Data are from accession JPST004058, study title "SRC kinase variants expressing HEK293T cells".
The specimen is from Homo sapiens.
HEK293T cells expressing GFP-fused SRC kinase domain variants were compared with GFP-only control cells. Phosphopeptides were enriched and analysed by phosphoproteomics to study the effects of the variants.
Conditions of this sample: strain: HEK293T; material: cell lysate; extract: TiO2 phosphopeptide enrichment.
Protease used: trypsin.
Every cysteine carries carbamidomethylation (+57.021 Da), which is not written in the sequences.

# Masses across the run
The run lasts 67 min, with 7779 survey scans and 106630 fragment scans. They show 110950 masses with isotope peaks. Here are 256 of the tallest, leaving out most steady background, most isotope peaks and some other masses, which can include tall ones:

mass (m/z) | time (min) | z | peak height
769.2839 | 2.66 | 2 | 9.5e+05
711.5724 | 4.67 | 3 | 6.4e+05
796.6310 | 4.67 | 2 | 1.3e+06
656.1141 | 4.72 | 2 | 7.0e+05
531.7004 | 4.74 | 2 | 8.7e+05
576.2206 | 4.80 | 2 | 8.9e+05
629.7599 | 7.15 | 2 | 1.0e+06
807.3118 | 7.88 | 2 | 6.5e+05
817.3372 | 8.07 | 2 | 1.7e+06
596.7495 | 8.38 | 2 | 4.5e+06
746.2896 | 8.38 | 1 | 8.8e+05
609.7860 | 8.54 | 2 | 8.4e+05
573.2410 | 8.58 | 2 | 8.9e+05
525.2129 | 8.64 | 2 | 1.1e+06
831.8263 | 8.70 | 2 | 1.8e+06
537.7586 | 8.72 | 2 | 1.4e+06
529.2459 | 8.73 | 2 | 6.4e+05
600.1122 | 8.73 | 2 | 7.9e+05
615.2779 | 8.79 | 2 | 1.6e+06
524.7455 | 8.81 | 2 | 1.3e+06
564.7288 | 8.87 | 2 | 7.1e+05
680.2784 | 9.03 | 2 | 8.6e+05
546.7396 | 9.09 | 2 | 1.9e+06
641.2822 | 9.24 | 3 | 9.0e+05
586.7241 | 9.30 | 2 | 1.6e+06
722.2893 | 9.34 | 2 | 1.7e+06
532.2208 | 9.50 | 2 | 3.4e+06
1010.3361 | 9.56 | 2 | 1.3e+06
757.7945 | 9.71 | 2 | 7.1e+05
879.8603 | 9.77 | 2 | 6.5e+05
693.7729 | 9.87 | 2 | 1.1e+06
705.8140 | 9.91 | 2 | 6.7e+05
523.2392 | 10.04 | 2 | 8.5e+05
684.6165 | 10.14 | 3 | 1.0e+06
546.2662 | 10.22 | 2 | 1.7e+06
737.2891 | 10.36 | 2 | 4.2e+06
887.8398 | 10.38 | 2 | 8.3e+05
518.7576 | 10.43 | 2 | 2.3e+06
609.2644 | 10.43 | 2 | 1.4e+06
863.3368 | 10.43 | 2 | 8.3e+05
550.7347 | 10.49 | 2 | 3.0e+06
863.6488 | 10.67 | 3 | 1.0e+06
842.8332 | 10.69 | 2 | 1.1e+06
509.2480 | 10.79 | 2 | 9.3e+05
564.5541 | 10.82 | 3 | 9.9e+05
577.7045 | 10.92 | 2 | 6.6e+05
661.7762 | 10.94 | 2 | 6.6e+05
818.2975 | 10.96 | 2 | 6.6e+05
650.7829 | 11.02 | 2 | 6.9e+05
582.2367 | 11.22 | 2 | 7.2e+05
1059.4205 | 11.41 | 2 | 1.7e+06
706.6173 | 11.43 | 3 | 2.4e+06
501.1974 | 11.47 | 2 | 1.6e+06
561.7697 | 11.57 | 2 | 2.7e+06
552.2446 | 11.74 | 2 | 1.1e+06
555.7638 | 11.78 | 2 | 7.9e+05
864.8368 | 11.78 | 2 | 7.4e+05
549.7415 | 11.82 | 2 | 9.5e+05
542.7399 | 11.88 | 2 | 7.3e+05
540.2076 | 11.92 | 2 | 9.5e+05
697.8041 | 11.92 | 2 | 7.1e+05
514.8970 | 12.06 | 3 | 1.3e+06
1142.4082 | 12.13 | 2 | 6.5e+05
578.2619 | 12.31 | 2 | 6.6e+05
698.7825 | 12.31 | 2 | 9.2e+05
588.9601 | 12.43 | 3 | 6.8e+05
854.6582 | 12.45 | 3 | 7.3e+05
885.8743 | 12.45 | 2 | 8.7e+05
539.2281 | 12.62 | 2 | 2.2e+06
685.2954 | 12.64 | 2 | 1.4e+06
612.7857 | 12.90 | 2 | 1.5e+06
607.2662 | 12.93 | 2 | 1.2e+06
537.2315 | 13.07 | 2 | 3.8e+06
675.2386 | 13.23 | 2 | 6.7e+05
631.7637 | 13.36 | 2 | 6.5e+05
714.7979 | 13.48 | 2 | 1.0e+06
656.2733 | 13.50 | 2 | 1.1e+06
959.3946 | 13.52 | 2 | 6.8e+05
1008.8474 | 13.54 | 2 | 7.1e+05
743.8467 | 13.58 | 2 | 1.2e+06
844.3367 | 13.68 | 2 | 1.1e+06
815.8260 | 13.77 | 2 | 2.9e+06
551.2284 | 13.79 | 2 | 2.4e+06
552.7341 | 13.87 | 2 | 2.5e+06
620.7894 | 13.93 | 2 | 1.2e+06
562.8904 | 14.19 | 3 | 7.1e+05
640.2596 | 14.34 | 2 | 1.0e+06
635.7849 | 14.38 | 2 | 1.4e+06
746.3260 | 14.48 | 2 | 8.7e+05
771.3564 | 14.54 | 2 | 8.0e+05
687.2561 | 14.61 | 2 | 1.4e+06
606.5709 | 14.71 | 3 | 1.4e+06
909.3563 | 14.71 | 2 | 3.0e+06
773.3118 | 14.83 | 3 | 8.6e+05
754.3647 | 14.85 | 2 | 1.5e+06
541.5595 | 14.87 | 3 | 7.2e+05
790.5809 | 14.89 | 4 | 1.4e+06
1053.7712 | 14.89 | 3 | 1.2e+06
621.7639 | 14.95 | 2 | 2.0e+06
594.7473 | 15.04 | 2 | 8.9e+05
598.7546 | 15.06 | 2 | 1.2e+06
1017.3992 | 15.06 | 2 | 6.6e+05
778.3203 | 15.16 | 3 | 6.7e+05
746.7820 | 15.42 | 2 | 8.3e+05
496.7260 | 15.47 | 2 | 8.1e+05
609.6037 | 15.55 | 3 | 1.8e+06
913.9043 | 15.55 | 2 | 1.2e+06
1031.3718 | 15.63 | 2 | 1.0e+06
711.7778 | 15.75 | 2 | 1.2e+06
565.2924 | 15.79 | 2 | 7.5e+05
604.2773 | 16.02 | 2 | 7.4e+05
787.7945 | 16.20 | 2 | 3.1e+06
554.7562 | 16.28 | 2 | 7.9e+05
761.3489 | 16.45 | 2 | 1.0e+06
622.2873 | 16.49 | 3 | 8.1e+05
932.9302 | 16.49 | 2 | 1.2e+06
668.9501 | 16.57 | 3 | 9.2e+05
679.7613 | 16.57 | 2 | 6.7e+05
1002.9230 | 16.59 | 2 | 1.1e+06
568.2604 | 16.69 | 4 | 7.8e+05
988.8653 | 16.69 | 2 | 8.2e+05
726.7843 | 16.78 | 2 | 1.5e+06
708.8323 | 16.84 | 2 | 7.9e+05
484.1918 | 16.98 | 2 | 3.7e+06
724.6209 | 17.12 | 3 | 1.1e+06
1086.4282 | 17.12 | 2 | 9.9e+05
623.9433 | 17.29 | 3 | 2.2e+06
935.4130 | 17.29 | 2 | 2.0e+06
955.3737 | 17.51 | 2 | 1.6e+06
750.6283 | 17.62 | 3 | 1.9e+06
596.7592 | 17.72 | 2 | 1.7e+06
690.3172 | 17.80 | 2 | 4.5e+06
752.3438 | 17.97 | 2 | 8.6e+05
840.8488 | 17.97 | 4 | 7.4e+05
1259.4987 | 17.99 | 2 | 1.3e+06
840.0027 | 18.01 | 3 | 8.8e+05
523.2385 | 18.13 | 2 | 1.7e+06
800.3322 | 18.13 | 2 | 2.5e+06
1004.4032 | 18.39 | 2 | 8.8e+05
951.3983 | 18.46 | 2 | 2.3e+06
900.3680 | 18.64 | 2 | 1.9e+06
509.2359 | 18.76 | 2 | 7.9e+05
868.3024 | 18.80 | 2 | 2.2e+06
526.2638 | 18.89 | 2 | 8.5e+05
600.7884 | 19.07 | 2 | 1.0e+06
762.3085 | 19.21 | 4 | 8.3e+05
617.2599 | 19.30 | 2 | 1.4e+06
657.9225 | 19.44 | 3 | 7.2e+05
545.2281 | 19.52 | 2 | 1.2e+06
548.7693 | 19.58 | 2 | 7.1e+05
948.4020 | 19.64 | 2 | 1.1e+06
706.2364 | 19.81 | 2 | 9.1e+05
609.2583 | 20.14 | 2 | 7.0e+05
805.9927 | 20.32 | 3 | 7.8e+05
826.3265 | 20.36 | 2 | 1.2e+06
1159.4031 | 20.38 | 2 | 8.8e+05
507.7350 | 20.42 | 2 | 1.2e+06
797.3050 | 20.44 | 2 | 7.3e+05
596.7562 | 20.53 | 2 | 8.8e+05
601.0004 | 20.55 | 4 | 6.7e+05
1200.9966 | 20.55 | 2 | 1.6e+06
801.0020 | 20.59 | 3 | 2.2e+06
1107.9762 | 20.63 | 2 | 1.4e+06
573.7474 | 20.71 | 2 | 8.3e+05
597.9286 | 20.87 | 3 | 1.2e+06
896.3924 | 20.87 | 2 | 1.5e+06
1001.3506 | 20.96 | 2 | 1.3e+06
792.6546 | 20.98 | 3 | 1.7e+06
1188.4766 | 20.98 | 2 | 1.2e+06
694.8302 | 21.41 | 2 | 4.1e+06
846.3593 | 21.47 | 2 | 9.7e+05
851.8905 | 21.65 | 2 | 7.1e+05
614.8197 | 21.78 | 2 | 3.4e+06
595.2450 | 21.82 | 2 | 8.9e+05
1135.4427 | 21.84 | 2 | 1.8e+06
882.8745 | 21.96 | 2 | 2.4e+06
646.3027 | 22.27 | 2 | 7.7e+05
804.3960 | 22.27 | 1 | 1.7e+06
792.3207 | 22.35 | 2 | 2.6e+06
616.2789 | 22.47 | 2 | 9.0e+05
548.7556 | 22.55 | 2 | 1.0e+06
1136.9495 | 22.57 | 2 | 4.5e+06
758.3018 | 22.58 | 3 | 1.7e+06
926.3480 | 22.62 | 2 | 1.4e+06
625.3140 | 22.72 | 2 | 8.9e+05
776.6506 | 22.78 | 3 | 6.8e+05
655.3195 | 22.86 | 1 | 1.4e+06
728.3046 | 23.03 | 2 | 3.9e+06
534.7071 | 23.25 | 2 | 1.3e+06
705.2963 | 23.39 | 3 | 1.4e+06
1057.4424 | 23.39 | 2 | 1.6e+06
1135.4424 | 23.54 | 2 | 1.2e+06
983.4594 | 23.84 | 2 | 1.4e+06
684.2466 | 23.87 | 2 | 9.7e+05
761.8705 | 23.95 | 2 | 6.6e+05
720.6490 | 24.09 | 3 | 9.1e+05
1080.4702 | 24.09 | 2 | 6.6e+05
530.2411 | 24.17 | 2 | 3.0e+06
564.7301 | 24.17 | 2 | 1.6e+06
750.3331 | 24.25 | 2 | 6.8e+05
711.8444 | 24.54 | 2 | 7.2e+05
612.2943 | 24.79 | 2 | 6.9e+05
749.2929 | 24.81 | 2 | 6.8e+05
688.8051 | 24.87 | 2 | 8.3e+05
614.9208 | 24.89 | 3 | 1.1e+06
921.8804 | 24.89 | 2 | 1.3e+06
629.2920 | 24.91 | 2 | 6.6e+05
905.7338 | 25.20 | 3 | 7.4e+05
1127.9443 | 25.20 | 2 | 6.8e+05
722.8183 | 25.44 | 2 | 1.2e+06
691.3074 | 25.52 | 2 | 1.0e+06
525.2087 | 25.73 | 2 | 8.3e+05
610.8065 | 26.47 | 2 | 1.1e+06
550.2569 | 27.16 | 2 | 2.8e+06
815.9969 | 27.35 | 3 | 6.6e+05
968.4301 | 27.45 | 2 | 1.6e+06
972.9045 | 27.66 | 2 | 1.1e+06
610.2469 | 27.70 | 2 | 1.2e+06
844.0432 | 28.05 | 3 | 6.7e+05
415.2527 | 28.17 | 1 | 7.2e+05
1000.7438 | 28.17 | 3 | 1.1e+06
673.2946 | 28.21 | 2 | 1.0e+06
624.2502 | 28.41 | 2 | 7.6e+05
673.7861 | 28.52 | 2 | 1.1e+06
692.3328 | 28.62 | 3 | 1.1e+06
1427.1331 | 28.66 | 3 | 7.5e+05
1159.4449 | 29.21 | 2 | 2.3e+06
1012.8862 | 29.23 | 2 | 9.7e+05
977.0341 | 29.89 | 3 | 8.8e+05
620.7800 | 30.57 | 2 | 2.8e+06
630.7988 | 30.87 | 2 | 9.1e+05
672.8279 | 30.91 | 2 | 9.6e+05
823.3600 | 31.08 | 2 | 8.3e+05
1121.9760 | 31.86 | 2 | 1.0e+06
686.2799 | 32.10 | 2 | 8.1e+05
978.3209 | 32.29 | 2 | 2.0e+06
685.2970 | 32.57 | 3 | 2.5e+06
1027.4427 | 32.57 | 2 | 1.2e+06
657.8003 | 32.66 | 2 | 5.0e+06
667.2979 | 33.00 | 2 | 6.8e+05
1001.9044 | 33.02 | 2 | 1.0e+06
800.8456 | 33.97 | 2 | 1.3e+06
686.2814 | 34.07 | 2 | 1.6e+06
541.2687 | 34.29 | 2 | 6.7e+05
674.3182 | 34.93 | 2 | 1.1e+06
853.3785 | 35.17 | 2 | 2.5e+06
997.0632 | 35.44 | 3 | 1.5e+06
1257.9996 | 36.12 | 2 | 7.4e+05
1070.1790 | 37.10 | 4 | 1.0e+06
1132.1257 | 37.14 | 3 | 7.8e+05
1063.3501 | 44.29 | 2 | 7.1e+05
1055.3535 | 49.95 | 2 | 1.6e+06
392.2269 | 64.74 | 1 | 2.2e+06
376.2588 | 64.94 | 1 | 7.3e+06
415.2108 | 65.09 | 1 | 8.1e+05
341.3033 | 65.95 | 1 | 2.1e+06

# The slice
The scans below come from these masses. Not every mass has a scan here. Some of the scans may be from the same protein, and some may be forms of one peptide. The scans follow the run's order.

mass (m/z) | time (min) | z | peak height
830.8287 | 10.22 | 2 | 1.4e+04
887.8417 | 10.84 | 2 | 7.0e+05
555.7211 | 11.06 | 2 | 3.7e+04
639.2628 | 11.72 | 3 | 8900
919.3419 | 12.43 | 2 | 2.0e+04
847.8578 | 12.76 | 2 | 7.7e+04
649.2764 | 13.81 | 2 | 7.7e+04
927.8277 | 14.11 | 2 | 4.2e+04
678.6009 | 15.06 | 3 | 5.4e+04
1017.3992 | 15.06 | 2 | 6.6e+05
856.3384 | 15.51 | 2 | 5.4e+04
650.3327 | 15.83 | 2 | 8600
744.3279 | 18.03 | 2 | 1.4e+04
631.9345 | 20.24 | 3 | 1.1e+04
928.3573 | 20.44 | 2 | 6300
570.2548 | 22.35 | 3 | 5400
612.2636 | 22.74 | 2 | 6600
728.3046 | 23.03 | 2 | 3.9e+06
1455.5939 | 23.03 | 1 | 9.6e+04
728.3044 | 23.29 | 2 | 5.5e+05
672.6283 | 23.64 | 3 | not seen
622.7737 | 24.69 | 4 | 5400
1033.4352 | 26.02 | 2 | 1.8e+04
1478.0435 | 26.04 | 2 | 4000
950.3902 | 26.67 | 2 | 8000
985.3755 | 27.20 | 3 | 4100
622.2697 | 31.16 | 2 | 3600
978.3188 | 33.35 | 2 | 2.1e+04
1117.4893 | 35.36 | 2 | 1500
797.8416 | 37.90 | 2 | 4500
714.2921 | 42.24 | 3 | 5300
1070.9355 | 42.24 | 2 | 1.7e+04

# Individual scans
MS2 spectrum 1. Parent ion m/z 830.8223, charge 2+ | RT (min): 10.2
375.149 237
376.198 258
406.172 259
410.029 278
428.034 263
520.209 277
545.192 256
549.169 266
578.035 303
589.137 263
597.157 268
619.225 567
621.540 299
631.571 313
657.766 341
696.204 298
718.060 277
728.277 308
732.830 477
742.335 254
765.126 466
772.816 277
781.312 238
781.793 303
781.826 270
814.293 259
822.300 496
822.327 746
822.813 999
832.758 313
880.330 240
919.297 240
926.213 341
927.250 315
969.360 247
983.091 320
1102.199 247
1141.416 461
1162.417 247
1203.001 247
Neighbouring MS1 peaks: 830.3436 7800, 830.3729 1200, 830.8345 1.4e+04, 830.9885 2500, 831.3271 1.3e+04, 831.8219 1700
Candidates: not identified

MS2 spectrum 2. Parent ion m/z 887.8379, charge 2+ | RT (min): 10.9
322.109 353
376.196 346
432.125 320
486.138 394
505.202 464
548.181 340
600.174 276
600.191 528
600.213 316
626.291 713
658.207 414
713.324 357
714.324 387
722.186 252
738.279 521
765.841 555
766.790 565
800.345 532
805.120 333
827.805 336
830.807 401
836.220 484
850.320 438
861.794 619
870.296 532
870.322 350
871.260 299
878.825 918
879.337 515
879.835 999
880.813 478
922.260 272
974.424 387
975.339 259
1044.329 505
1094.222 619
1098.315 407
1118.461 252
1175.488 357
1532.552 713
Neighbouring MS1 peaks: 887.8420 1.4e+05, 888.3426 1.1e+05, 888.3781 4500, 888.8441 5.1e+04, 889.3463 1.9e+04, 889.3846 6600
Candidates:
- NQGGY[+79.9663]GGSSSSSSYGSGR, high, 99%
From: Heterogeneous nuclear ribonucleoprotein A1 (HNRNPA1, P09651) (or a close relative)
Ion assignments:
y4 376.196
internal-QGGY[+79.9663] 486.138
b5 600.174
y6 626.291
y7 713.324
y15^2 738.279
y16^2 766.790
y8 800.345
y17^2 830.807
b9-NH3 871.260
parent-H2O^2 878.825
parent-NH3^2 879.337
parent-NH3^2 isotope 879.835
y10 974.424
b10 975.339
b11-H2O 1044.329
y12 1118.461
y13 1175.488
y16 1532.552

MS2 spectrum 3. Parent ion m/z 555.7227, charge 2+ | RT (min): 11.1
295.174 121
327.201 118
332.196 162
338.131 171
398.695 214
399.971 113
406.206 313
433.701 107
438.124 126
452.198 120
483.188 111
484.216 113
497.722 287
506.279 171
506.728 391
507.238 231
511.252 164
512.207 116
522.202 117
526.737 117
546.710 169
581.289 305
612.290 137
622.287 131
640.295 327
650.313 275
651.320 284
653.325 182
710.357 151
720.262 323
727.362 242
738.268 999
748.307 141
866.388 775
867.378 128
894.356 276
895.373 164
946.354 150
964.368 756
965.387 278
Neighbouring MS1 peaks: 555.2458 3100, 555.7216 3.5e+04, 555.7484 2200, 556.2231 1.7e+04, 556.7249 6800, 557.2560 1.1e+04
Candidates:
- SES[+79.9663]PKEPEQ, high, 99%
From: Heterogeneous nuclear ribonucleoprotein A1 (HNRNPA1, P09651) (or a close relative)
Ion assignments:
y7-H3PO4^2 398.695
b8-H3PO4^2 433.701
parent-H3PO4^2 506.728
b5-H3PO4 511.252
y8^2 512.207
parent-H2O^2 546.710
internal-PKEPE 581.289
y5-H2O 612.290
b6-H3PO4 640.295
b6-H2O 720.262
y6 727.362
b6 738.268
b8-H3PO4 866.388
y7 894.356
b8-H2O 946.354
b8 964.368

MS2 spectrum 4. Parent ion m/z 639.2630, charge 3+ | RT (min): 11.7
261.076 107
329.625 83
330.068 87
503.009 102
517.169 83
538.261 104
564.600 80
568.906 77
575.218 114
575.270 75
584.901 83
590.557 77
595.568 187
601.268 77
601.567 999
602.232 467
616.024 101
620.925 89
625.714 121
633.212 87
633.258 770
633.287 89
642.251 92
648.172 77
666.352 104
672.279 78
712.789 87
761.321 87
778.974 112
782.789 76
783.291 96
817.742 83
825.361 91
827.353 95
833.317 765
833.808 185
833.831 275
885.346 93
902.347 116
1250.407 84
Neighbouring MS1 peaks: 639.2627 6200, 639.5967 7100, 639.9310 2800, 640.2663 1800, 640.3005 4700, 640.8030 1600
Candidates:
- IHTGEKPY[+79.9663]QCEECGK, low, 60%
- IHTGEKPY[+79.9663]ECQECGK, very low, 30%
More than one peptide fits the precursor and some of the fragments.
From: Zinc finger protein 195 (ZNF195, O14628) (or a close relative), if the peptide is right
Ion assignments (best match):
b5 538.261
y14^3 601.567
y9^2 625.714
parent-H2O^3 633.258
b6 666.352
y12^2 782.789
y12^2 isotope 783.291
y13^2 833.317
b14^2 885.346
y9 1250.407

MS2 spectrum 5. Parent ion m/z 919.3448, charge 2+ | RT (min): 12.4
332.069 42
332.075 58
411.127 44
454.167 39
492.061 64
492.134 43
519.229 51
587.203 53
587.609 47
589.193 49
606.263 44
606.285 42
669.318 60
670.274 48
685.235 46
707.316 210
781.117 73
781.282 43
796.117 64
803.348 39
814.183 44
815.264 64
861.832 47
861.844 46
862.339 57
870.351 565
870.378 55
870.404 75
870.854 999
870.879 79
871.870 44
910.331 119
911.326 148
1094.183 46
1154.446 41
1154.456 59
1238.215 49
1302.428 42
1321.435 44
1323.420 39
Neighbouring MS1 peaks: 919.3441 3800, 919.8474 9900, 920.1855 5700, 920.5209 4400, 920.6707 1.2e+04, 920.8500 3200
Candidates:
- KS[+79.9663]DASDMNSDTSPSCR, low, 50%
- KSDAS[+79.9663]DMNSDTSPSCR, low, 40%
Positional isomers that this scan does not fully resolve.
From: Proline and serine-rich protein 2 (PROSER2, Q86WR7)
Ion assignments (best match):
b3 411.127
y4 519.229
y5 606.263
y6 707.316
b7 815.264
parent-H3PO4^2 870.351
parent-H3PO4^2 isotope 870.854
parent-H2O^2 910.331
y10 1154.456
b12-NH3 1302.428

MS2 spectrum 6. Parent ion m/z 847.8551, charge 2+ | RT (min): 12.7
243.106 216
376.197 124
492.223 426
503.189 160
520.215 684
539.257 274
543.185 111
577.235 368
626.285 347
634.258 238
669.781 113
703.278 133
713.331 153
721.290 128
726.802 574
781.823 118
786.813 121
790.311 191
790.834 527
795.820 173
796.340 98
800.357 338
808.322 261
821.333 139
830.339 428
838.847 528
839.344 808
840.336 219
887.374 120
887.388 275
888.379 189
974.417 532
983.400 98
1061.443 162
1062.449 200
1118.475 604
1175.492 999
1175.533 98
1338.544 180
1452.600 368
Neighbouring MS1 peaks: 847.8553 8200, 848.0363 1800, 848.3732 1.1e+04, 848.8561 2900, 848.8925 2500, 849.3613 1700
Relative to scan 2, this peptide measures about 79.97 Da lighter. Shared peaks include that scan's y4, y6, y7, y8, y10, y12 and y13. Moved by the same mass, divided by the ion's charge: that scan's b5 to 520.215, y16 to 1452.600, y16^2 to 726.802, y17^2 to 790.834.
Candidates:
- NQGGYGGSSSSSSYGSGR, high, 99%
From: Heterogeneous nuclear ribonucleoprotein A1 (HNRNPA1, P09651) (or a close relative)
Ion assignments:
b2 243.106
y4 376.197
a5 492.223
b5-NH3 503.189
b5 520.215
y5 539.257
b6 577.235
y6 626.285
b7 634.258
y14^2 669.781
b8-H2O 703.278
y7 713.331
b8 721.290
y16^2 726.802
y17-H2O^2 781.823
b9-H2O 790.311
y17^2 790.834
y8 800.357
b9 808.322
parent-H2O^2 838.847
parent-NH3^2 839.344
y9 887.388
y10 974.417
y11 1061.443
y11 isotope 1062.449
y12 1118.475
y13 1175.492
y14 1338.544
y16 1452.600

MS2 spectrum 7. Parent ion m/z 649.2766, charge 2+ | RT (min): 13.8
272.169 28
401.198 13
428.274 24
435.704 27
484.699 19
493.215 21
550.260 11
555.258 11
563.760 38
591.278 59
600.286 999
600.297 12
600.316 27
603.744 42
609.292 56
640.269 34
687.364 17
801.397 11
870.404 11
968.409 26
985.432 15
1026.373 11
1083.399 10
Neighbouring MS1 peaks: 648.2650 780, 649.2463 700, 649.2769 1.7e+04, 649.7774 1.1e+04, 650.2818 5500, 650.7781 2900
Candidates: none found

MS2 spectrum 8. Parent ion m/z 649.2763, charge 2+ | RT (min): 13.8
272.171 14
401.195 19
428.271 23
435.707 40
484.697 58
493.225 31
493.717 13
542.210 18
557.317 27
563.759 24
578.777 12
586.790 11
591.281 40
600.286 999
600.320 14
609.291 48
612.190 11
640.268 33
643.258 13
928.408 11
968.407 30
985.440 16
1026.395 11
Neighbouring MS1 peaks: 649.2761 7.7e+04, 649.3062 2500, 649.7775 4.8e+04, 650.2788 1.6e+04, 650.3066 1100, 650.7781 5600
Candidates:
- TLDS[+79.9663]DEERPR, high, 99%
From: HIRA-interacting protein 3 (HIRIP3, Q9BW71)
Ion assignments:
y2 272.171
y6^2 401.195
y3 428.271
y7-H3PO4^2 435.707
y7^2 484.697
y8-H3PO4^2 493.225
y8^2 542.210
y4 557.317
parent-H3PO4^2 600.286
b5 612.190
parent-H2O^2 640.268
b6-H3PO4 643.258
b8-H3PO4 928.408
y8-H3PO4 985.440
b8 1026.395

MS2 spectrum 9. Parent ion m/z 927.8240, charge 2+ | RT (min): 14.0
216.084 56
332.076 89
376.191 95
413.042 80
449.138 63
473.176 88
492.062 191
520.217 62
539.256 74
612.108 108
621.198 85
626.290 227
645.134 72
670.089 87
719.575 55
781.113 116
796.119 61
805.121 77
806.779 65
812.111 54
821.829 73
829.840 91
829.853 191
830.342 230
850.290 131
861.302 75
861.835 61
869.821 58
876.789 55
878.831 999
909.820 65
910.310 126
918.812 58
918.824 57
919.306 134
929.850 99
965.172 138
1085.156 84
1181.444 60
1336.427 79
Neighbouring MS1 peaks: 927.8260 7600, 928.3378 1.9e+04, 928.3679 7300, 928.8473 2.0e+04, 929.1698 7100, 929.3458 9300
Candidates:
- NQGGYGGS[+79.9663]SS[+79.9663]SSSYGSGR, very low, 10%
- NQGGYGGS[+79.9663]SSSS[+79.9663]SYGSGR, very low, 10%
- NQGGYGGS[+79.9663]S[+79.9663]SSSSYGSGR, very low, 5%
- NQGGYGGS[+79.9663]SSS[+79.9663]SSYGSGR, very low, 5%
Positional isomers that this scan does not fully resolve.
From: Heterogeneous nuclear ribonucleoprotein A1 (HNRNPA1, P09651) (or a close relative), if the peptide is right
Ion assignments (best match):
y4 376.191
b5 520.217
y5 539.256
y6 626.290
y16^2 806.779
parent-H3PO4^2 878.831
parent-H2O^2 918.812
parent-NH3^2 919.306

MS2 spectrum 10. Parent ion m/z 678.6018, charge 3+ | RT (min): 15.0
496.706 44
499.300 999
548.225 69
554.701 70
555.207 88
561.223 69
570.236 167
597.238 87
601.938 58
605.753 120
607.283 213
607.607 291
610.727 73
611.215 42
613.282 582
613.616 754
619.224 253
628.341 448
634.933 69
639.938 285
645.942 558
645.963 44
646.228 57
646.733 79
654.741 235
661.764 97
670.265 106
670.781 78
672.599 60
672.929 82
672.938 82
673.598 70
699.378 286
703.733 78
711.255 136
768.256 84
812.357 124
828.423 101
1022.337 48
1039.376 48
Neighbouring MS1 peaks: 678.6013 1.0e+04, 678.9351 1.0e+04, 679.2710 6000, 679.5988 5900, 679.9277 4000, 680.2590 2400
Candidates:
- QAREES[+79.9663]EES[+79.9663]EAEPVQR, fairly high, 90%
From: HIRA-interacting protein 3 (HIRIP3, Q9BW71)
Ion assignments:
y4 499.300
b9-H3PO4^2 554.701
b9-H3PO4^2 isotope 555.207
b10-H3PO4^2 619.224
y5 628.341
parent-H3PO4^3 645.942
b11-H3PO4^2 654.741
y11-H3PO4^2 661.764
parent-H2O^3 672.599
parent-NH3^3 672.929
parent-H2O^3 isotope 672.938
y6 699.378
b11^2 703.733
b12^2 768.256
b7-H3PO4 812.357
y7 828.423
b8-NH3 1022.337
b8 1039.376

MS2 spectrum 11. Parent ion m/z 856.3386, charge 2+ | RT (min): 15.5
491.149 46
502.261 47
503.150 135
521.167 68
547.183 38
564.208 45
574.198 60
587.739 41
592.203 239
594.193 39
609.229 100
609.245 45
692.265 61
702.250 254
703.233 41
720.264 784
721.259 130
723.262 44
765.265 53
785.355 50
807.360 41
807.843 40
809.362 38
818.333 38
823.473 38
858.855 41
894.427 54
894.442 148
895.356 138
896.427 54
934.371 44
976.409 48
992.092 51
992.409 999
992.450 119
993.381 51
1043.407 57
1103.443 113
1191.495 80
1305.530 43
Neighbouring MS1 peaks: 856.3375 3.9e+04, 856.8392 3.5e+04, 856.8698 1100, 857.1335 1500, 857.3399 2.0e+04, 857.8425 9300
Candidates:
- SGCSEAQPPES[+79.9663]PETR, fairly high, 90%
From: Transforming acidic coiled-coil-containing protein 3 (TACC3, Q9Y6A5)
Ion assignments:
y4 502.261
b5-H2O 503.150
b5 521.167
a6 564.208
b6-H2O 574.198
y10-NH3^2 587.739
b6 592.203
a7 692.265
b7-H2O 702.250
b7-NH3 703.233
b7 720.264
y8-H3PO4 894.427
y7 895.356
y8 992.409
b10 1043.407
y9-NH3 1103.443
y10 1191.495

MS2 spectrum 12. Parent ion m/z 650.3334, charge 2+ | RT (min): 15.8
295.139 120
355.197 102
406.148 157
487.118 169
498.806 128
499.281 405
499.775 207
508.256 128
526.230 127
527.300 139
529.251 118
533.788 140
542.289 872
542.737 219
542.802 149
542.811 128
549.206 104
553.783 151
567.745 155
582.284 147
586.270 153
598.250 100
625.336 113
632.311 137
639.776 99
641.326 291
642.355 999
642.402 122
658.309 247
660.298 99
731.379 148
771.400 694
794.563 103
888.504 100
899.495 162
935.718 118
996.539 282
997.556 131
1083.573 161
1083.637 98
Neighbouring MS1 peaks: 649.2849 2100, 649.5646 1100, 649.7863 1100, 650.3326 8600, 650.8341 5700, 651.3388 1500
Candidates:
- SESPKEPEQLR, high, 99%
From: Heterogeneous nuclear ribonucleoprotein A1 (HNRNPA1, P09651) (or a close relative)
Ion assignments:
internal-PKE 355.197
y4-H2O 527.300
b5 529.251
y9-NH3^2 533.788
y9^2 542.289
y5-NH3 625.336
parent-H2O^2 641.326
y5 642.355
b6 658.309
y6 771.400
y7 899.495
y8 996.539
y9 1083.573

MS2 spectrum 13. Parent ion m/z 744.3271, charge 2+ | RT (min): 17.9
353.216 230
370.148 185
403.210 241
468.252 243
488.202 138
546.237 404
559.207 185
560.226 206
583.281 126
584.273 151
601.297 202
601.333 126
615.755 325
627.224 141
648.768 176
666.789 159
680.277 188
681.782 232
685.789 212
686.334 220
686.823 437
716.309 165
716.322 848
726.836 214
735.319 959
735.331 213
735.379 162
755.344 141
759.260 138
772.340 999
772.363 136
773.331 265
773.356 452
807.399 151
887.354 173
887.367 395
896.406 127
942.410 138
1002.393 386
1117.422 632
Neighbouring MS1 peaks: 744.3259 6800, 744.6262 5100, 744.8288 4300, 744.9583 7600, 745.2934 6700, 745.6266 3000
Candidates:
- VGTIDDDPEY[+79.9663]RK, high, 99%
From: Regulator of nonsense transcripts 3B (UPF3B, Q9BZI7)
Ion assignments:
b4-H2O 353.216
y9^2 615.755
y11-H2O^2 685.789
b7 716.309
parent-H2O^2 735.319
y5 772.340
y6 887.367
b9 942.410
y7 1002.393
y8 1117.422

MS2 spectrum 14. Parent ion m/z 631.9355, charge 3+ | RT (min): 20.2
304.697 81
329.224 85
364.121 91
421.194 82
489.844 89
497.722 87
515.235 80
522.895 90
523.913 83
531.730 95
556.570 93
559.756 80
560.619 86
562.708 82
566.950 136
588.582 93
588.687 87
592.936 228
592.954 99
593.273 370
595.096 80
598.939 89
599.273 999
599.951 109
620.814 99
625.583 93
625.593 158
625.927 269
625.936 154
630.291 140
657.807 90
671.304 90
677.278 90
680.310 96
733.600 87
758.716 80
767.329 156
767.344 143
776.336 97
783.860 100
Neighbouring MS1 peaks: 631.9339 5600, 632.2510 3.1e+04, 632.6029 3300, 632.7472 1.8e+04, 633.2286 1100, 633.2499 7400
Candidates:
- SRLT[+79.9663]PVS[+79.9663]PESSSTEEK, medium, 65%
- S[+79.9663]RLTPVS[+79.9663]PESSSTEEK, very low, 20%
Positional isomers that this scan does not fully resolve.
From: Sequestosome-1 (SQSTM1, Q13501)
Ion assignments (best match):
a3 329.224
b9-H3PO4^2 515.235
y10-H3PO4^2 531.730
y5 593.273
parent-H3PO4^3 599.273
parent-H2O^3 625.927
y6 680.310
y7 767.344

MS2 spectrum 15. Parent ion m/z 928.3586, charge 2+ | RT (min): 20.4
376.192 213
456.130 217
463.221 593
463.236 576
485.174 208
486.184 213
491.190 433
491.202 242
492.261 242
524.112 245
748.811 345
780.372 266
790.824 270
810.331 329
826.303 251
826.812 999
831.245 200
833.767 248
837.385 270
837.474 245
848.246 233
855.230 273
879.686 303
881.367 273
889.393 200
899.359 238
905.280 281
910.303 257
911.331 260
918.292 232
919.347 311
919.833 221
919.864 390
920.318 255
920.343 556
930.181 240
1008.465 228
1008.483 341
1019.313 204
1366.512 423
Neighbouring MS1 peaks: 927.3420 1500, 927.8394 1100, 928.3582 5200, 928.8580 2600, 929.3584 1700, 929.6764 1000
Candidates:
- GFGNDGGY[+79.9663]GGGGPGYSGGSR, medium, 80%
From: Heterogeneous nuclear ribonucleoprotein A1 (HNRNPA1, P09651), if the peptide is right
Ion assignments:
y4 376.192
y5 463.221
b5 491.190
y8 780.372
y18^2 826.303
b8-NH3 831.245
y9 837.385
b8 848.246
b9 905.280
parent-H2O^2 919.347
parent-NH3^2 919.833
y12 1008.465
b11 1019.313

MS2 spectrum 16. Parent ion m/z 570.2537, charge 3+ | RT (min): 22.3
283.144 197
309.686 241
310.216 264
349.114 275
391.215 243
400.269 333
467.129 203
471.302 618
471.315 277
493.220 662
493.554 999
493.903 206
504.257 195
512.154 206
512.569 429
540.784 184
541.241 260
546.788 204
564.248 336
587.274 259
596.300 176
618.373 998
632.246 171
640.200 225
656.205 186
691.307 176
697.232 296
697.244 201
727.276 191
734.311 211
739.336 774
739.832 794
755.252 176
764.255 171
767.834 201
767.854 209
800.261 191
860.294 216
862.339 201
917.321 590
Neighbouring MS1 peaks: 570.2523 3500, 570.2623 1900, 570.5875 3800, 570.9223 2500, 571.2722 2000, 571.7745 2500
Candidates:
- SSGPY[+79.9663]GGGGQYFAKPR, high, 98%
From: Heterogeneous nuclear ribonucleoprotein A1 (HNRNPA1, P09651)
Ion assignments:
y5^2 309.686
y6^2 391.215
y3 400.269
y4 471.302
internal-PY[+79.9663]GGG 512.154
y10^2 540.784
y15^3 541.241
parent-H2O^3 564.248
y5 618.373
y13^2 739.336
y13^2 isotope 739.832
b15^2 767.834
y14^2 767.854
b9 800.261

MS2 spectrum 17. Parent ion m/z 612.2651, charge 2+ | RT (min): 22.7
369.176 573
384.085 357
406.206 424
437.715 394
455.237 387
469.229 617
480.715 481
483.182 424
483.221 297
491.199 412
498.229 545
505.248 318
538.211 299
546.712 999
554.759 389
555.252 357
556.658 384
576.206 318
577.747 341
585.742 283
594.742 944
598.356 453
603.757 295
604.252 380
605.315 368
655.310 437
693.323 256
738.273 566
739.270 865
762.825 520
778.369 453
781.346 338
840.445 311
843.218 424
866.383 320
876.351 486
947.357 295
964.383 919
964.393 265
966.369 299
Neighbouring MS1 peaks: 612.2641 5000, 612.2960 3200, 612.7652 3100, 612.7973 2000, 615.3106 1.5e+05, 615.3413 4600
Relative to scan 3, this peptide measures about 113.08 Da heavier. Shared peaks include scan 3's b6 and b8. Shifted by that mass: that scan's y6 to 840.445 (y7 here).
Candidates:
- SES[+79.9663]PKEPEQL, medium, 80%
- S[+79.9663]ESPKEPEQL, very low, 15%
Positional isomers that this scan does not fully resolve.
From: Heterogeneous nuclear ribonucleoprotein A1 (HNRNPA1, P09651) (or a close relative)
Ion assignments (best match):
b7-H3PO4^2 369.176
b3 384.085
y8-H3PO4^2 455.237
y4-NH3 469.229
b9-NH3^2 538.211
b9^2 546.712
parent-NH3^2 603.757
b6 738.273
y7 840.445
b8-H3PO4 866.383
b8-NH3 947.357
b8 964.383

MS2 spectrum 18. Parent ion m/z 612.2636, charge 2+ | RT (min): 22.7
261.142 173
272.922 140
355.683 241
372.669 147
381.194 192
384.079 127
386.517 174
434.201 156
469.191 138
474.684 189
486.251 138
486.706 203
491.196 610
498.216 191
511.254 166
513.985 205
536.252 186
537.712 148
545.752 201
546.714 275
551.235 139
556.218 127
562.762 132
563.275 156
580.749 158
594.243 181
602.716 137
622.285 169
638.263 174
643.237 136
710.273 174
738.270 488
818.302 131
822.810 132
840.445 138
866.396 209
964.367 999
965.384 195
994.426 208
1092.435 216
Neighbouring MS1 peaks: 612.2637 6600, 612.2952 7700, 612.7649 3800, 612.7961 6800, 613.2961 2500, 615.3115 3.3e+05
Relative to scan 3, this peptide measures about 113.08 Da heavier. The peaks in common include scan 3's b6 and b8. Moved by the same mass: scan 3's y6 to 840.445 (y7 here).
Candidates:
- SES[+79.9663]PKEPEQL, low, 60%
- S[+79.9663]ESPKEPEQL, very low, 35%
Positional isomers that this scan does not fully resolve.
From: Heterogeneous nuclear ribonucleoprotein A1 (HNRNPA1, P09651) (or a close relative)
Ion assignments (best match):
b3 384.079
y4 486.251
b5-H3PO4 511.254
b9-H2O^2 537.712
b9^2 546.714
parent-H3PO4^2 563.275
a6 710.273
b6 738.270
b7-NH3 818.302
y7 840.445
b8-H3PO4 866.396
b8 964.367
b9 1092.435

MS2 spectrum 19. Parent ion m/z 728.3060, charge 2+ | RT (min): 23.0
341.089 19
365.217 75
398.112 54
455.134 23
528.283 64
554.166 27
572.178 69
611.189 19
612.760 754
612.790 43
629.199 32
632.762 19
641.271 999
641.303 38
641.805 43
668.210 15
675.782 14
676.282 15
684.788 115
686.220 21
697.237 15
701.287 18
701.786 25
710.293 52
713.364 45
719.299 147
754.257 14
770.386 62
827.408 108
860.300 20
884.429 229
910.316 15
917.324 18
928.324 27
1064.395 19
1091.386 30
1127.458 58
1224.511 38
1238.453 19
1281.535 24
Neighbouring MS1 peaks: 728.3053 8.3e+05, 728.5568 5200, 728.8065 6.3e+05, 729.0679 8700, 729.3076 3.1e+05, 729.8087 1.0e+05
Candidates:
- SSGPY[+79.9663]GGGGQYFAK, high, 99%
From: Heterogeneous nuclear ribonucleoprotein A1 (HNRNPA1, P09651) (or a close relative)
Ion assignments:
internal-PY[+79.9663] 341.089
y3 365.217
internal-GPY[+79.9663] 398.112
internal-GPY[+79.9663]G 455.134
y4 528.283
b5-H2O 554.166
b5 572.178
b6-H2O 611.189
y11^2 612.760
b6 629.199
y12-NH3^2 632.762
y12^2 641.271
b7-H2O 668.210
y13-H2O^2 675.782
y13-H2O^2 isotope 676.282
y13^2 684.788
b7 686.220
y6 713.364
parent-H2O^2 719.299
y7 770.386
y8 827.408
y9 884.429
b10-H2O 910.316
b10 928.324
b11 1091.386
y10 1127.458
y11 1224.511
b12 1238.453
y12 1281.535

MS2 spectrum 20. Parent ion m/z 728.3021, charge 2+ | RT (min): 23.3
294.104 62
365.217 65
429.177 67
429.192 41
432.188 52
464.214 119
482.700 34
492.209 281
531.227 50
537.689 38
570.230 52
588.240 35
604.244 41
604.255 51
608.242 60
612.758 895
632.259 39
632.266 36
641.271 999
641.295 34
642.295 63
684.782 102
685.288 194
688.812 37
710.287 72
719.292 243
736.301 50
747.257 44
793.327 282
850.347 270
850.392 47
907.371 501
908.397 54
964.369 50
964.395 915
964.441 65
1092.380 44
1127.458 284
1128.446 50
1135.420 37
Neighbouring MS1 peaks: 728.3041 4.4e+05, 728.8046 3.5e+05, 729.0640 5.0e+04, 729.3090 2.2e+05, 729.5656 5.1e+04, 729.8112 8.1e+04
Same precursor as scan 19 and at about the same time. A modification may sit on another residue here, which would move the fragments between the two sites. Shared peaks include that scan's y3, y10, y11^2, y12^2 and y13^2.
Candidates:
- SSGPYGGGGQY[+79.9663]FAK, high, 99%
From: Heterogeneous nuclear ribonucleoprotein A1 (HNRNPA1, P09651) (or a close relative)
Ion assignments:
y3 365.217
internal-PYGGG 432.188
a5 464.214
y9^2 482.700
b5 492.209
b6-H2O 531.227
b7-H2O 588.240
y11-NH3^2 604.244
y4 608.242
y11^2 612.758
y12^2 641.271
y13^2 684.782
parent-H2O^2 719.292
y5 736.301
y6 793.327
y7 850.347
y8 907.371
y9 964.395
y10 1127.458

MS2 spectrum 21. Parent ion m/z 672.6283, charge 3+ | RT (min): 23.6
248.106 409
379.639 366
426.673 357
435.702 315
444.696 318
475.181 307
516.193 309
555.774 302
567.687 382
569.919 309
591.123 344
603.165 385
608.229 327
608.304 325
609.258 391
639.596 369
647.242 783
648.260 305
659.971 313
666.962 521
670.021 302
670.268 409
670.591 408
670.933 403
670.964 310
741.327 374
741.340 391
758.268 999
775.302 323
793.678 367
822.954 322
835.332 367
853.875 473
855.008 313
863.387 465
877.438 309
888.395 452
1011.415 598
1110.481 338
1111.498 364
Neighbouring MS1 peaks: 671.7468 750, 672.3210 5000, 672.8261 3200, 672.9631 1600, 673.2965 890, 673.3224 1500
Candidates:
- EYQNVHEEVLQEY[+79.9663]QK, fairly high, 90%
From: RNA polymerase II elongation factor ELL2 (ELL2, O00472)
Ion assignments:
y5-NH3^2 379.639
y6^2 444.696
y4 647.242
b12-NH3^2 741.327
y11^2 741.340
y5-NH3 758.268
y5 775.302
y13-NH3^2 853.875
y6 888.395
b8-H2O 1011.415
b9-H2O 1110.481

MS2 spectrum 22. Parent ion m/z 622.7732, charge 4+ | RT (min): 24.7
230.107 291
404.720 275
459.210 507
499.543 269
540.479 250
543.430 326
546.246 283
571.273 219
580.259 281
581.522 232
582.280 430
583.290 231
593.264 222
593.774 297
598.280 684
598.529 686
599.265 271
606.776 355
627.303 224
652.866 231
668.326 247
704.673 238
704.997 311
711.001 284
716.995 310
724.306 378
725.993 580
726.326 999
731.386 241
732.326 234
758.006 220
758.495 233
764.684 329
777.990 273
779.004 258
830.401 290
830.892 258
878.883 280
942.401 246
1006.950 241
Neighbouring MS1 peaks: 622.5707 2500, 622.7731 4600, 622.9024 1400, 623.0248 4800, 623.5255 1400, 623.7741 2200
Candidates:
- TLDS[+79.9663]DEERPRPAPPDWSHM[+15.9949]R, low, 60%
- T[+79.9663]LDSDEERPRPAPPDWSHM[+15.9949]R, very low, 30%
Positional isomers that this scan does not fully resolve.
From: HIRA-interacting protein 3 (HIRIP3, Q9BW71)
Ion assignments (best match):
y3^2 230.107
y3 459.210
y4 546.246
y14^3 583.290
parent-H3PO4^4 598.280
parent-H3PO4^4 isotope 598.529
parent-CH4SO^4 606.776
y5-CH4SO 668.326
b12^2 724.306
y5 732.326
b15^2 878.883

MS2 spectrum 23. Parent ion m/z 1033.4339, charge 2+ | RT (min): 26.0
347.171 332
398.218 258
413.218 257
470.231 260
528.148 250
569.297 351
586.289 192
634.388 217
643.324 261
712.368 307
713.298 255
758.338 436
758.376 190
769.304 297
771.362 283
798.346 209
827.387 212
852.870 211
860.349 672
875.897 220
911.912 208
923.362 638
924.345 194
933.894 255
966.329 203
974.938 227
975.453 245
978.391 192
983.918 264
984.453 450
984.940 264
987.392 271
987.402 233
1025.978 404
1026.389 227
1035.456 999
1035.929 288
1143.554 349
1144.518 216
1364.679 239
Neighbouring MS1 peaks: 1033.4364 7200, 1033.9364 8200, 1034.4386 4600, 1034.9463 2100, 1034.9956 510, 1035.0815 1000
Candidates:
- AGAFPAAGDAGEGAPGGGSS[+79.9663]PER, low, 45%
- AGAFPAAGDAGEGAPGGGS[+79.9663]SPER, very low, 10%
Positional isomers that this scan does not fully resolve.
From: Proline and serine-rich protein 2 (PROSER2, Q86WR7), if the peptide is right
Ion assignments (best match):
b4 347.171
y4-H3PO4 470.231
b7 586.289
b8 643.324
b9 758.338
y19^2 860.349
y9 923.362
y20^2 933.894
parent-H3PO4^2 984.453

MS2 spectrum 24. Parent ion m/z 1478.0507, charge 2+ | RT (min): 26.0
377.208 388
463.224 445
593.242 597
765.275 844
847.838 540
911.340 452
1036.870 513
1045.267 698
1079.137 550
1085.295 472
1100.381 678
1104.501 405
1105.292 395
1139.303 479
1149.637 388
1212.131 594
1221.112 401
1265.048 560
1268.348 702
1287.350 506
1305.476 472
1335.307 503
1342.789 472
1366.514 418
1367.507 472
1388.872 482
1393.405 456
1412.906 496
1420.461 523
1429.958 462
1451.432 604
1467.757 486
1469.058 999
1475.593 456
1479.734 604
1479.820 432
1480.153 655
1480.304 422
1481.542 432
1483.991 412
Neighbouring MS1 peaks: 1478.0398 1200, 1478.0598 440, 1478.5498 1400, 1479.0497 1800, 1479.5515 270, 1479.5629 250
Candidates:
- GGGGYGGSGDGY[+79.9663]N[+0.9840]GFGNDGGYGGGGPGYSGGSR, very low, 35%
- GGGGYGGSGDGYNGFGNDGGY[+79.9663]GGGGPGYSGGSR as its M+1 isotope, very low, 5%
- GGGGYGGSGDGY[+79.9663]NGFGN[+0.9840]DGGYGGGGPGYSGGSR, very low, 5%
From: Heterogeneous nuclear ribonucleoprotein A1 (HNRNPA1, P09651), if the peptide is right
Ion assignments (best match):
y5 463.224
b8 593.242
b10 765.275
parent-H2O^2 1469.058

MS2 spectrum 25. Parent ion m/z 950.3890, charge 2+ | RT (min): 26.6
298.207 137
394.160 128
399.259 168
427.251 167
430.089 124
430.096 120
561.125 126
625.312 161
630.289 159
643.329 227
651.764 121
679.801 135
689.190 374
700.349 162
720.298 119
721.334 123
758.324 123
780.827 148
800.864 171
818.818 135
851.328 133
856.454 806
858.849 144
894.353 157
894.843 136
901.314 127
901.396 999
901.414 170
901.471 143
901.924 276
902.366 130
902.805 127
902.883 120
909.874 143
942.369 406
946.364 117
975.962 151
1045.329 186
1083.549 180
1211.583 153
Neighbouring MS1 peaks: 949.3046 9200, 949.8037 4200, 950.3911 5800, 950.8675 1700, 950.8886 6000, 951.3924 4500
Candidates:
- IALESEGRPEEQMES[+79.9663]D, high, 99%
From: Sequestosome-1 (SQSTM1, Q13501)
Ion assignments:
b3 298.207
a4 399.259
b4 427.251
y3 430.089
y4 561.125
b6-H2O 625.312
b6 643.329
y5 689.190
b7 700.349
b8 856.454
parent-H3PO4^2 901.396
y8-H3PO4 946.364
b11 1211.583

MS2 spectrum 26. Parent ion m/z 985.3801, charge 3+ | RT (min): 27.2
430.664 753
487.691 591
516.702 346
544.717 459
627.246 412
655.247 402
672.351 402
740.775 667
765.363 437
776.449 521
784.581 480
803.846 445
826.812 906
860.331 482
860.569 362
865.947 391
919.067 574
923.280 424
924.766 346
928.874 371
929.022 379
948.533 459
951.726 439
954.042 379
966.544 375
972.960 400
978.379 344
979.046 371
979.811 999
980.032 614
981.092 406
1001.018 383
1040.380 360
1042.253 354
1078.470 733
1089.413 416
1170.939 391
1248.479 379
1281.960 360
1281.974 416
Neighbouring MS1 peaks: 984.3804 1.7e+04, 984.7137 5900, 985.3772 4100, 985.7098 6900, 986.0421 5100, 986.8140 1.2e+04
Candidates:
- GGGGYGGSGDGYNGFGNDGGYGGGGPGY[+79.9663]SGGSR, low, 45%
- GGGGYGGSGDGYNGFGNDGGYGGGGPGYS[+79.9663]GGSR, very low, 10%
Positional isomers that this scan does not fully resolve.
From: Heterogeneous nuclear ribonucleoprotein A1 (HNRNPA1, P09651), if the peptide is right
Ion assignments (best match):
y8^2 430.664
y10^2 487.691
y12^2 544.717
y16^2 740.775
y8 860.331
y28^2 1281.974

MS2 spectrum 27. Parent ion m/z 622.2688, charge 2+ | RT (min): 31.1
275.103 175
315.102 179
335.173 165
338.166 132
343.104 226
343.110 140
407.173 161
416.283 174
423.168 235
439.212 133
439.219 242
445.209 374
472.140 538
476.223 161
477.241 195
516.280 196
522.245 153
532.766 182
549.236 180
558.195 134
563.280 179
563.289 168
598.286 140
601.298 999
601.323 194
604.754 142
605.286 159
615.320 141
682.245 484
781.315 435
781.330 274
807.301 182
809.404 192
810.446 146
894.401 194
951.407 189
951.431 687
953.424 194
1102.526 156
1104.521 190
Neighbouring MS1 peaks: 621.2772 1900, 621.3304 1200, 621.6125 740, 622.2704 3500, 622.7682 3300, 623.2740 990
Candidates:
- EYGIVY[+79.9663]YEK, fairly high, 90%
- EYGIVYY[+79.9663]EK, very low, 5%
Positional isomers that this scan does not fully resolve.
From: Phosphatidylinositol 3-kinase catalytic subunit type 3 (PIK3C3, Q8NEB9)
Ion assignments (best match):
b2-H2O 275.103
y3 439.219
b4-H2O 445.209
y7^2 476.223
y8-NH3^2 549.236
y4 682.245
y5 781.315
y6 894.401
y7 951.431

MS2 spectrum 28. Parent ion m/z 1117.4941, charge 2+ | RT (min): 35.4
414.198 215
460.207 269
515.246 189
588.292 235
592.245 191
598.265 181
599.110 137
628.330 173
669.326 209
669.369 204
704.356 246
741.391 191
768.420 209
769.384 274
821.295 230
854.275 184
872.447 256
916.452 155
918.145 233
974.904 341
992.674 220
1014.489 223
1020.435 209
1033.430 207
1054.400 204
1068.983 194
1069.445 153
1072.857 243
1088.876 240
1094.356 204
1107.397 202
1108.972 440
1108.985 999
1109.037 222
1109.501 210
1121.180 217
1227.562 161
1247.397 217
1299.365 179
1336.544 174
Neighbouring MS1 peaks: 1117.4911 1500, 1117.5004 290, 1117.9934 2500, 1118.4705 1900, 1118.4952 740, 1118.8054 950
Candidates:
- IGGDAATTVNNST[+79.9663]PDFGFGGQK, low, 45%
- IGGDAATTVNNS[+79.9663]TPDFGFGGQK, very low, 10%
Positional isomers that this scan does not fully resolve.
From: Far upstream element-binding protein 2 (KHSRP, Q92945), if the peptide is right
Ion assignments (best match):
b5 414.198
b8-H2O 669.326
b11 1014.489
parent-NH3^2 1108.985

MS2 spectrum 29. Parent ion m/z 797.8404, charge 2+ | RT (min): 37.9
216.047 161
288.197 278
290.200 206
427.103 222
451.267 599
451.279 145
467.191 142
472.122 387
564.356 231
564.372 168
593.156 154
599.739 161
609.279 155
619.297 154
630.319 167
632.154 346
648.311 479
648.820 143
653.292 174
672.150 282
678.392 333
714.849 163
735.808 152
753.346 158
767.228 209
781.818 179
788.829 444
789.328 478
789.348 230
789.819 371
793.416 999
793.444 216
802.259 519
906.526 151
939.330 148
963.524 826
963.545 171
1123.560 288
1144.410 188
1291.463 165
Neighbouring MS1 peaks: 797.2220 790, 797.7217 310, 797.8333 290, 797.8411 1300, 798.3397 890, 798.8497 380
Candidates:
- GY[+79.9663]GNCGLDNLYLR, fairly high, 95%
From: Zinc finger protein 195 (ZNF195, O14628)
Ion assignments:
y2 288.197
y3 451.267
b4 472.122
y4 564.356
y10^2 619.297
b5 632.154
b6-NH3 672.150
y5 678.392
parent-H2O^2 788.829
parent-NH3^2 789.328
y6 793.416
b7 802.259
y8 963.524
y9 1123.560
b10 1144.410

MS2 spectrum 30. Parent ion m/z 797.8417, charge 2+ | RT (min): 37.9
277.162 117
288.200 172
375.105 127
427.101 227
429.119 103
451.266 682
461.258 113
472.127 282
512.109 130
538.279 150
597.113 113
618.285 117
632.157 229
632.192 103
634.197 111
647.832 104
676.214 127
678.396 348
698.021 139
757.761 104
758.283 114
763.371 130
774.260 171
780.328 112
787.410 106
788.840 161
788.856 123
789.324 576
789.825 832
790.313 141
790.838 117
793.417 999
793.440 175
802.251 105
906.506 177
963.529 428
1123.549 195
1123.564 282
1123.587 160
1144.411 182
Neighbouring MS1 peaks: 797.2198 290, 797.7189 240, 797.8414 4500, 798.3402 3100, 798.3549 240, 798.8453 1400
The same precursor as scan 29 and at about the same time. Shared peaks include scan 29's b7, b10, y2, y3, y5, y6, y8 and y9.
Candidates:
- GY[+79.9663]GNCGLDNLYLR, high, 99%
From: Zinc finger protein 195 (ZNF195, O14628)
Ion assignments:
y2 288.200
y3 451.266
b4 472.127
b5 632.157
y5 678.396
a7 774.260
parent-H2O^2 788.840
parent-NH3^2 789.324
parent-NH3^2 isotope 789.825
y6 793.417
b7 802.251
y7 906.506
y8 963.529
y9 1123.564
b10 1144.411

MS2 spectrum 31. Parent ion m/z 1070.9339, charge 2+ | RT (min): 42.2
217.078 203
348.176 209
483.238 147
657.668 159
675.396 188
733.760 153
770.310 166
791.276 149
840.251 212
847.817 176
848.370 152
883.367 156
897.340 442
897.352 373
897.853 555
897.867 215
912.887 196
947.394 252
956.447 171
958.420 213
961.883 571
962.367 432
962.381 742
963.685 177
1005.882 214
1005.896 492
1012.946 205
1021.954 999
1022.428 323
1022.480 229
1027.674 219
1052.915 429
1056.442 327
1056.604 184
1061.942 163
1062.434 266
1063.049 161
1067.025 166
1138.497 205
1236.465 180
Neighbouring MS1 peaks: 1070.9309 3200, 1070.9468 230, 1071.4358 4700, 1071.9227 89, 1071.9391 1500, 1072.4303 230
Candidates:
- S[+79.9663]KHEEEEWTDDDLVESL, low, 50%
- SKHEEEEWT[+79.9663]DDDLVESL, low, 40%
Positional isomers that this scan does not fully resolve.
From: Cyclin-H (CCNH, P51946)
Ion assignments (best match):
y3 348.176
b11^2 733.760
b12^2 791.276
b13^2 847.817
b14-H3PO4^2 848.370
b14^2 897.352
b14^2 isotope 897.853
b15-H3PO4^2 912.887
b15^2 961.883
b15^2 isotope 962.381
parent-H3PO4^2 1021.954
parent-H2O^2 1061.942
parent-NH3^2 1062.434
b9-H3PO4 1138.497
b9 1236.465

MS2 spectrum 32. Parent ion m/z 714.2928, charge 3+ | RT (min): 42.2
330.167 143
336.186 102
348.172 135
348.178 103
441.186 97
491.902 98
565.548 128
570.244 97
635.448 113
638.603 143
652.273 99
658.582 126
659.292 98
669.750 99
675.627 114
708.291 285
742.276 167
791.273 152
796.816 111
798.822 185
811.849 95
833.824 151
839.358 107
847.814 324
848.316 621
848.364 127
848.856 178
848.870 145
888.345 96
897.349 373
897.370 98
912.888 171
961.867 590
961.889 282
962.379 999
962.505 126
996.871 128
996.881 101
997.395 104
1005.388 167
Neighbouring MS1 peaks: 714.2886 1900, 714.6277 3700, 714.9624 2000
Candidates:
- SKHEEEEWT[+79.9663]DDDLVESL, low, 45%
- S[+79.9663]KHEEEEWTDDDLVESL, low, 45%
Positional isomers that this scan does not fully resolve.
From: Cyclin-H (CCNH, P51946)
Ion assignments (best match):
y3-H2O 330.167
y3 348.178
parent-H2O^3 708.291
b12^2 791.273
b13-H3PO4^2 798.822
b13^2 847.814
b13^2 isotope 848.316
b14-H3PO4^2 848.364
b14-H3PO4^2 isotope 848.870
b14-H2O^2 888.345
b14^2 897.349
b15-H3PO4^2 912.888
b15^2 961.867
b16-NH3^2 996.871
b16^2 1005.388

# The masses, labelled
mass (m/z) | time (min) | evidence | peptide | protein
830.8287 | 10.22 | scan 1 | not assigned | -
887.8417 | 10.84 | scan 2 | NQGGY[+79.9663]GGSSSSSSYGSGR | HNRNPA1 (or a close relative)
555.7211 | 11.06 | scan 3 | SES[+79.9663]PKEPEQ | HNRNPA1 (or a close relative)
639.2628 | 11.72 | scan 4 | IHTGEKPY[+79.9663]QCEECGK (uncertain) | ZNF195 (or a close relative), if the peptide is right
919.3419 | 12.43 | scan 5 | KS[+79.9663]DASDMNSDTSPSCR (site uncertain) | PROSER2
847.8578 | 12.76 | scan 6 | NQGGYGGSSSSSSYGSGR | HNRNPA1 (or a close relative)
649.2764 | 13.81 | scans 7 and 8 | TLDS[+79.9663]DEERPR | HIRIP3
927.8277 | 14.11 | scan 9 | NQGGYGGS[+79.9663]SS[+79.9663]SSSYGSGR (only a guess) | HNRNPA1 (or a close relative), if the peptide is right
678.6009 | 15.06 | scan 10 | QAREES[+79.9663]EES[+79.9663]EAEPVQR | HIRIP3
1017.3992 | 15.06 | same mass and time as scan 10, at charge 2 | QAREES[+79.9663]EES[+79.9663]EAEPVQR | HIRIP3
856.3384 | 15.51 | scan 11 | SGCSEAQPPES[+79.9663]PETR | TACC3
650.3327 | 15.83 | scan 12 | SESPKEPEQLR | HNRNPA1 (or a close relative)
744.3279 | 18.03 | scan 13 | VGTIDDDPEY[+79.9663]RK | UPF3B
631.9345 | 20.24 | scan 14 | SRLT[+79.9663]PVS[+79.9663]PESSSTEEK (site uncertain) | SQSTM1
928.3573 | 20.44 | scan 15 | GFGNDGGY[+79.9663]GGGGPGYSGGSR (uncertain) | HNRNPA1, if the peptide is right
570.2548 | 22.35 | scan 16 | SSGPY[+79.9663]GGGGQYFAKPR | HNRNPA1
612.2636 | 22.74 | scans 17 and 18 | SES[+79.9663]PKEPEQL (site uncertain) | HNRNPA1 (or a close relative)
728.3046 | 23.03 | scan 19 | SSGPY[+79.9663]GGGGQYFAK | HNRNPA1 (or a close relative)
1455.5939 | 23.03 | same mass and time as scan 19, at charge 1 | SSGPY[+79.9663]GGGGQYFAK | HNRNPA1 (or a close relative)
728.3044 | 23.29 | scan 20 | SSGPYGGGGQY[+79.9663]FAK | HNRNPA1 (or a close relative)
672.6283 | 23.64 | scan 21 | EYQNVHEEVLQEY[+79.9663]QK | ELL2
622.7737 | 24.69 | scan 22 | TLDS[+79.9663]DEERPRPAPPDWSHM[+15.9949]R (site uncertain) | HIRIP3
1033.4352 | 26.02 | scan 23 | AGAFPAAGDAGEGAPGGGSS[+79.9663]PER (only a guess) | PROSER2, if the peptide is right
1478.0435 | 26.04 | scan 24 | GGGGYGGSGDGY[+79.9663]N[+0.9840]GFGNDGGYGGGGPGYSGGSR (only a guess) | HNRNPA1, if the peptide is right
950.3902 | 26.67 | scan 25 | IALESEGRPEEQMES[+79.9663]D | SQSTM1
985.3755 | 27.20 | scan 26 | GGGGYGGSGDGYNGFGNDGGYGGGGPGY[+79.9663]SGGSR (only a guess) | HNRNPA1, if the peptide is right
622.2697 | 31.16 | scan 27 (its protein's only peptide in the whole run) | EYGIVY[+79.9663]YEK (site uncertain) | PIK3C3 (rests on one peptide)
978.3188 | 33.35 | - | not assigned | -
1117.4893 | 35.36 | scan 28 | IGGDAATTVNNST[+79.9663]PDFGFGGQK (only a guess) | KHSRP, if the peptide is right
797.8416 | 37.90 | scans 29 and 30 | GY[+79.9663]GNCGLDNLYLR | ZNF195
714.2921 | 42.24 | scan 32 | SKHEEEEWT[+79.9663]DDDLVESL (site uncertain) | CCNH
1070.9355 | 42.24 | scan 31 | S[+79.9663]KHEEEEWTDDDLVESL (site uncertain) | CCNH

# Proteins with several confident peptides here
- Scans 2, 3, 6, 12, 16, 17, 18, 19 and 20: 6 peptides of Heterogeneous nuclear ribonucleoprotein A1 (HNRNPA1, P09651). These scans cover residues 4-14 and 337-370 of its 372 residues. 5 of the peptides could also come from a close relative. Scans 9, 15, 24 and 26 may belong here too.
- Scans 8, 10 and 22: 3 peptides of HIRA-interacting protein 3 (HIRIP3, Q9BW71). These scans cover residues 191-206 and 527-546 of its 556 residues.
- Scans 14 and 25: 2 peptides of Sequestosome-1 (SQSTM1, Q13501). These scans cover residues 266-281 and 314-329 of its 440 residues.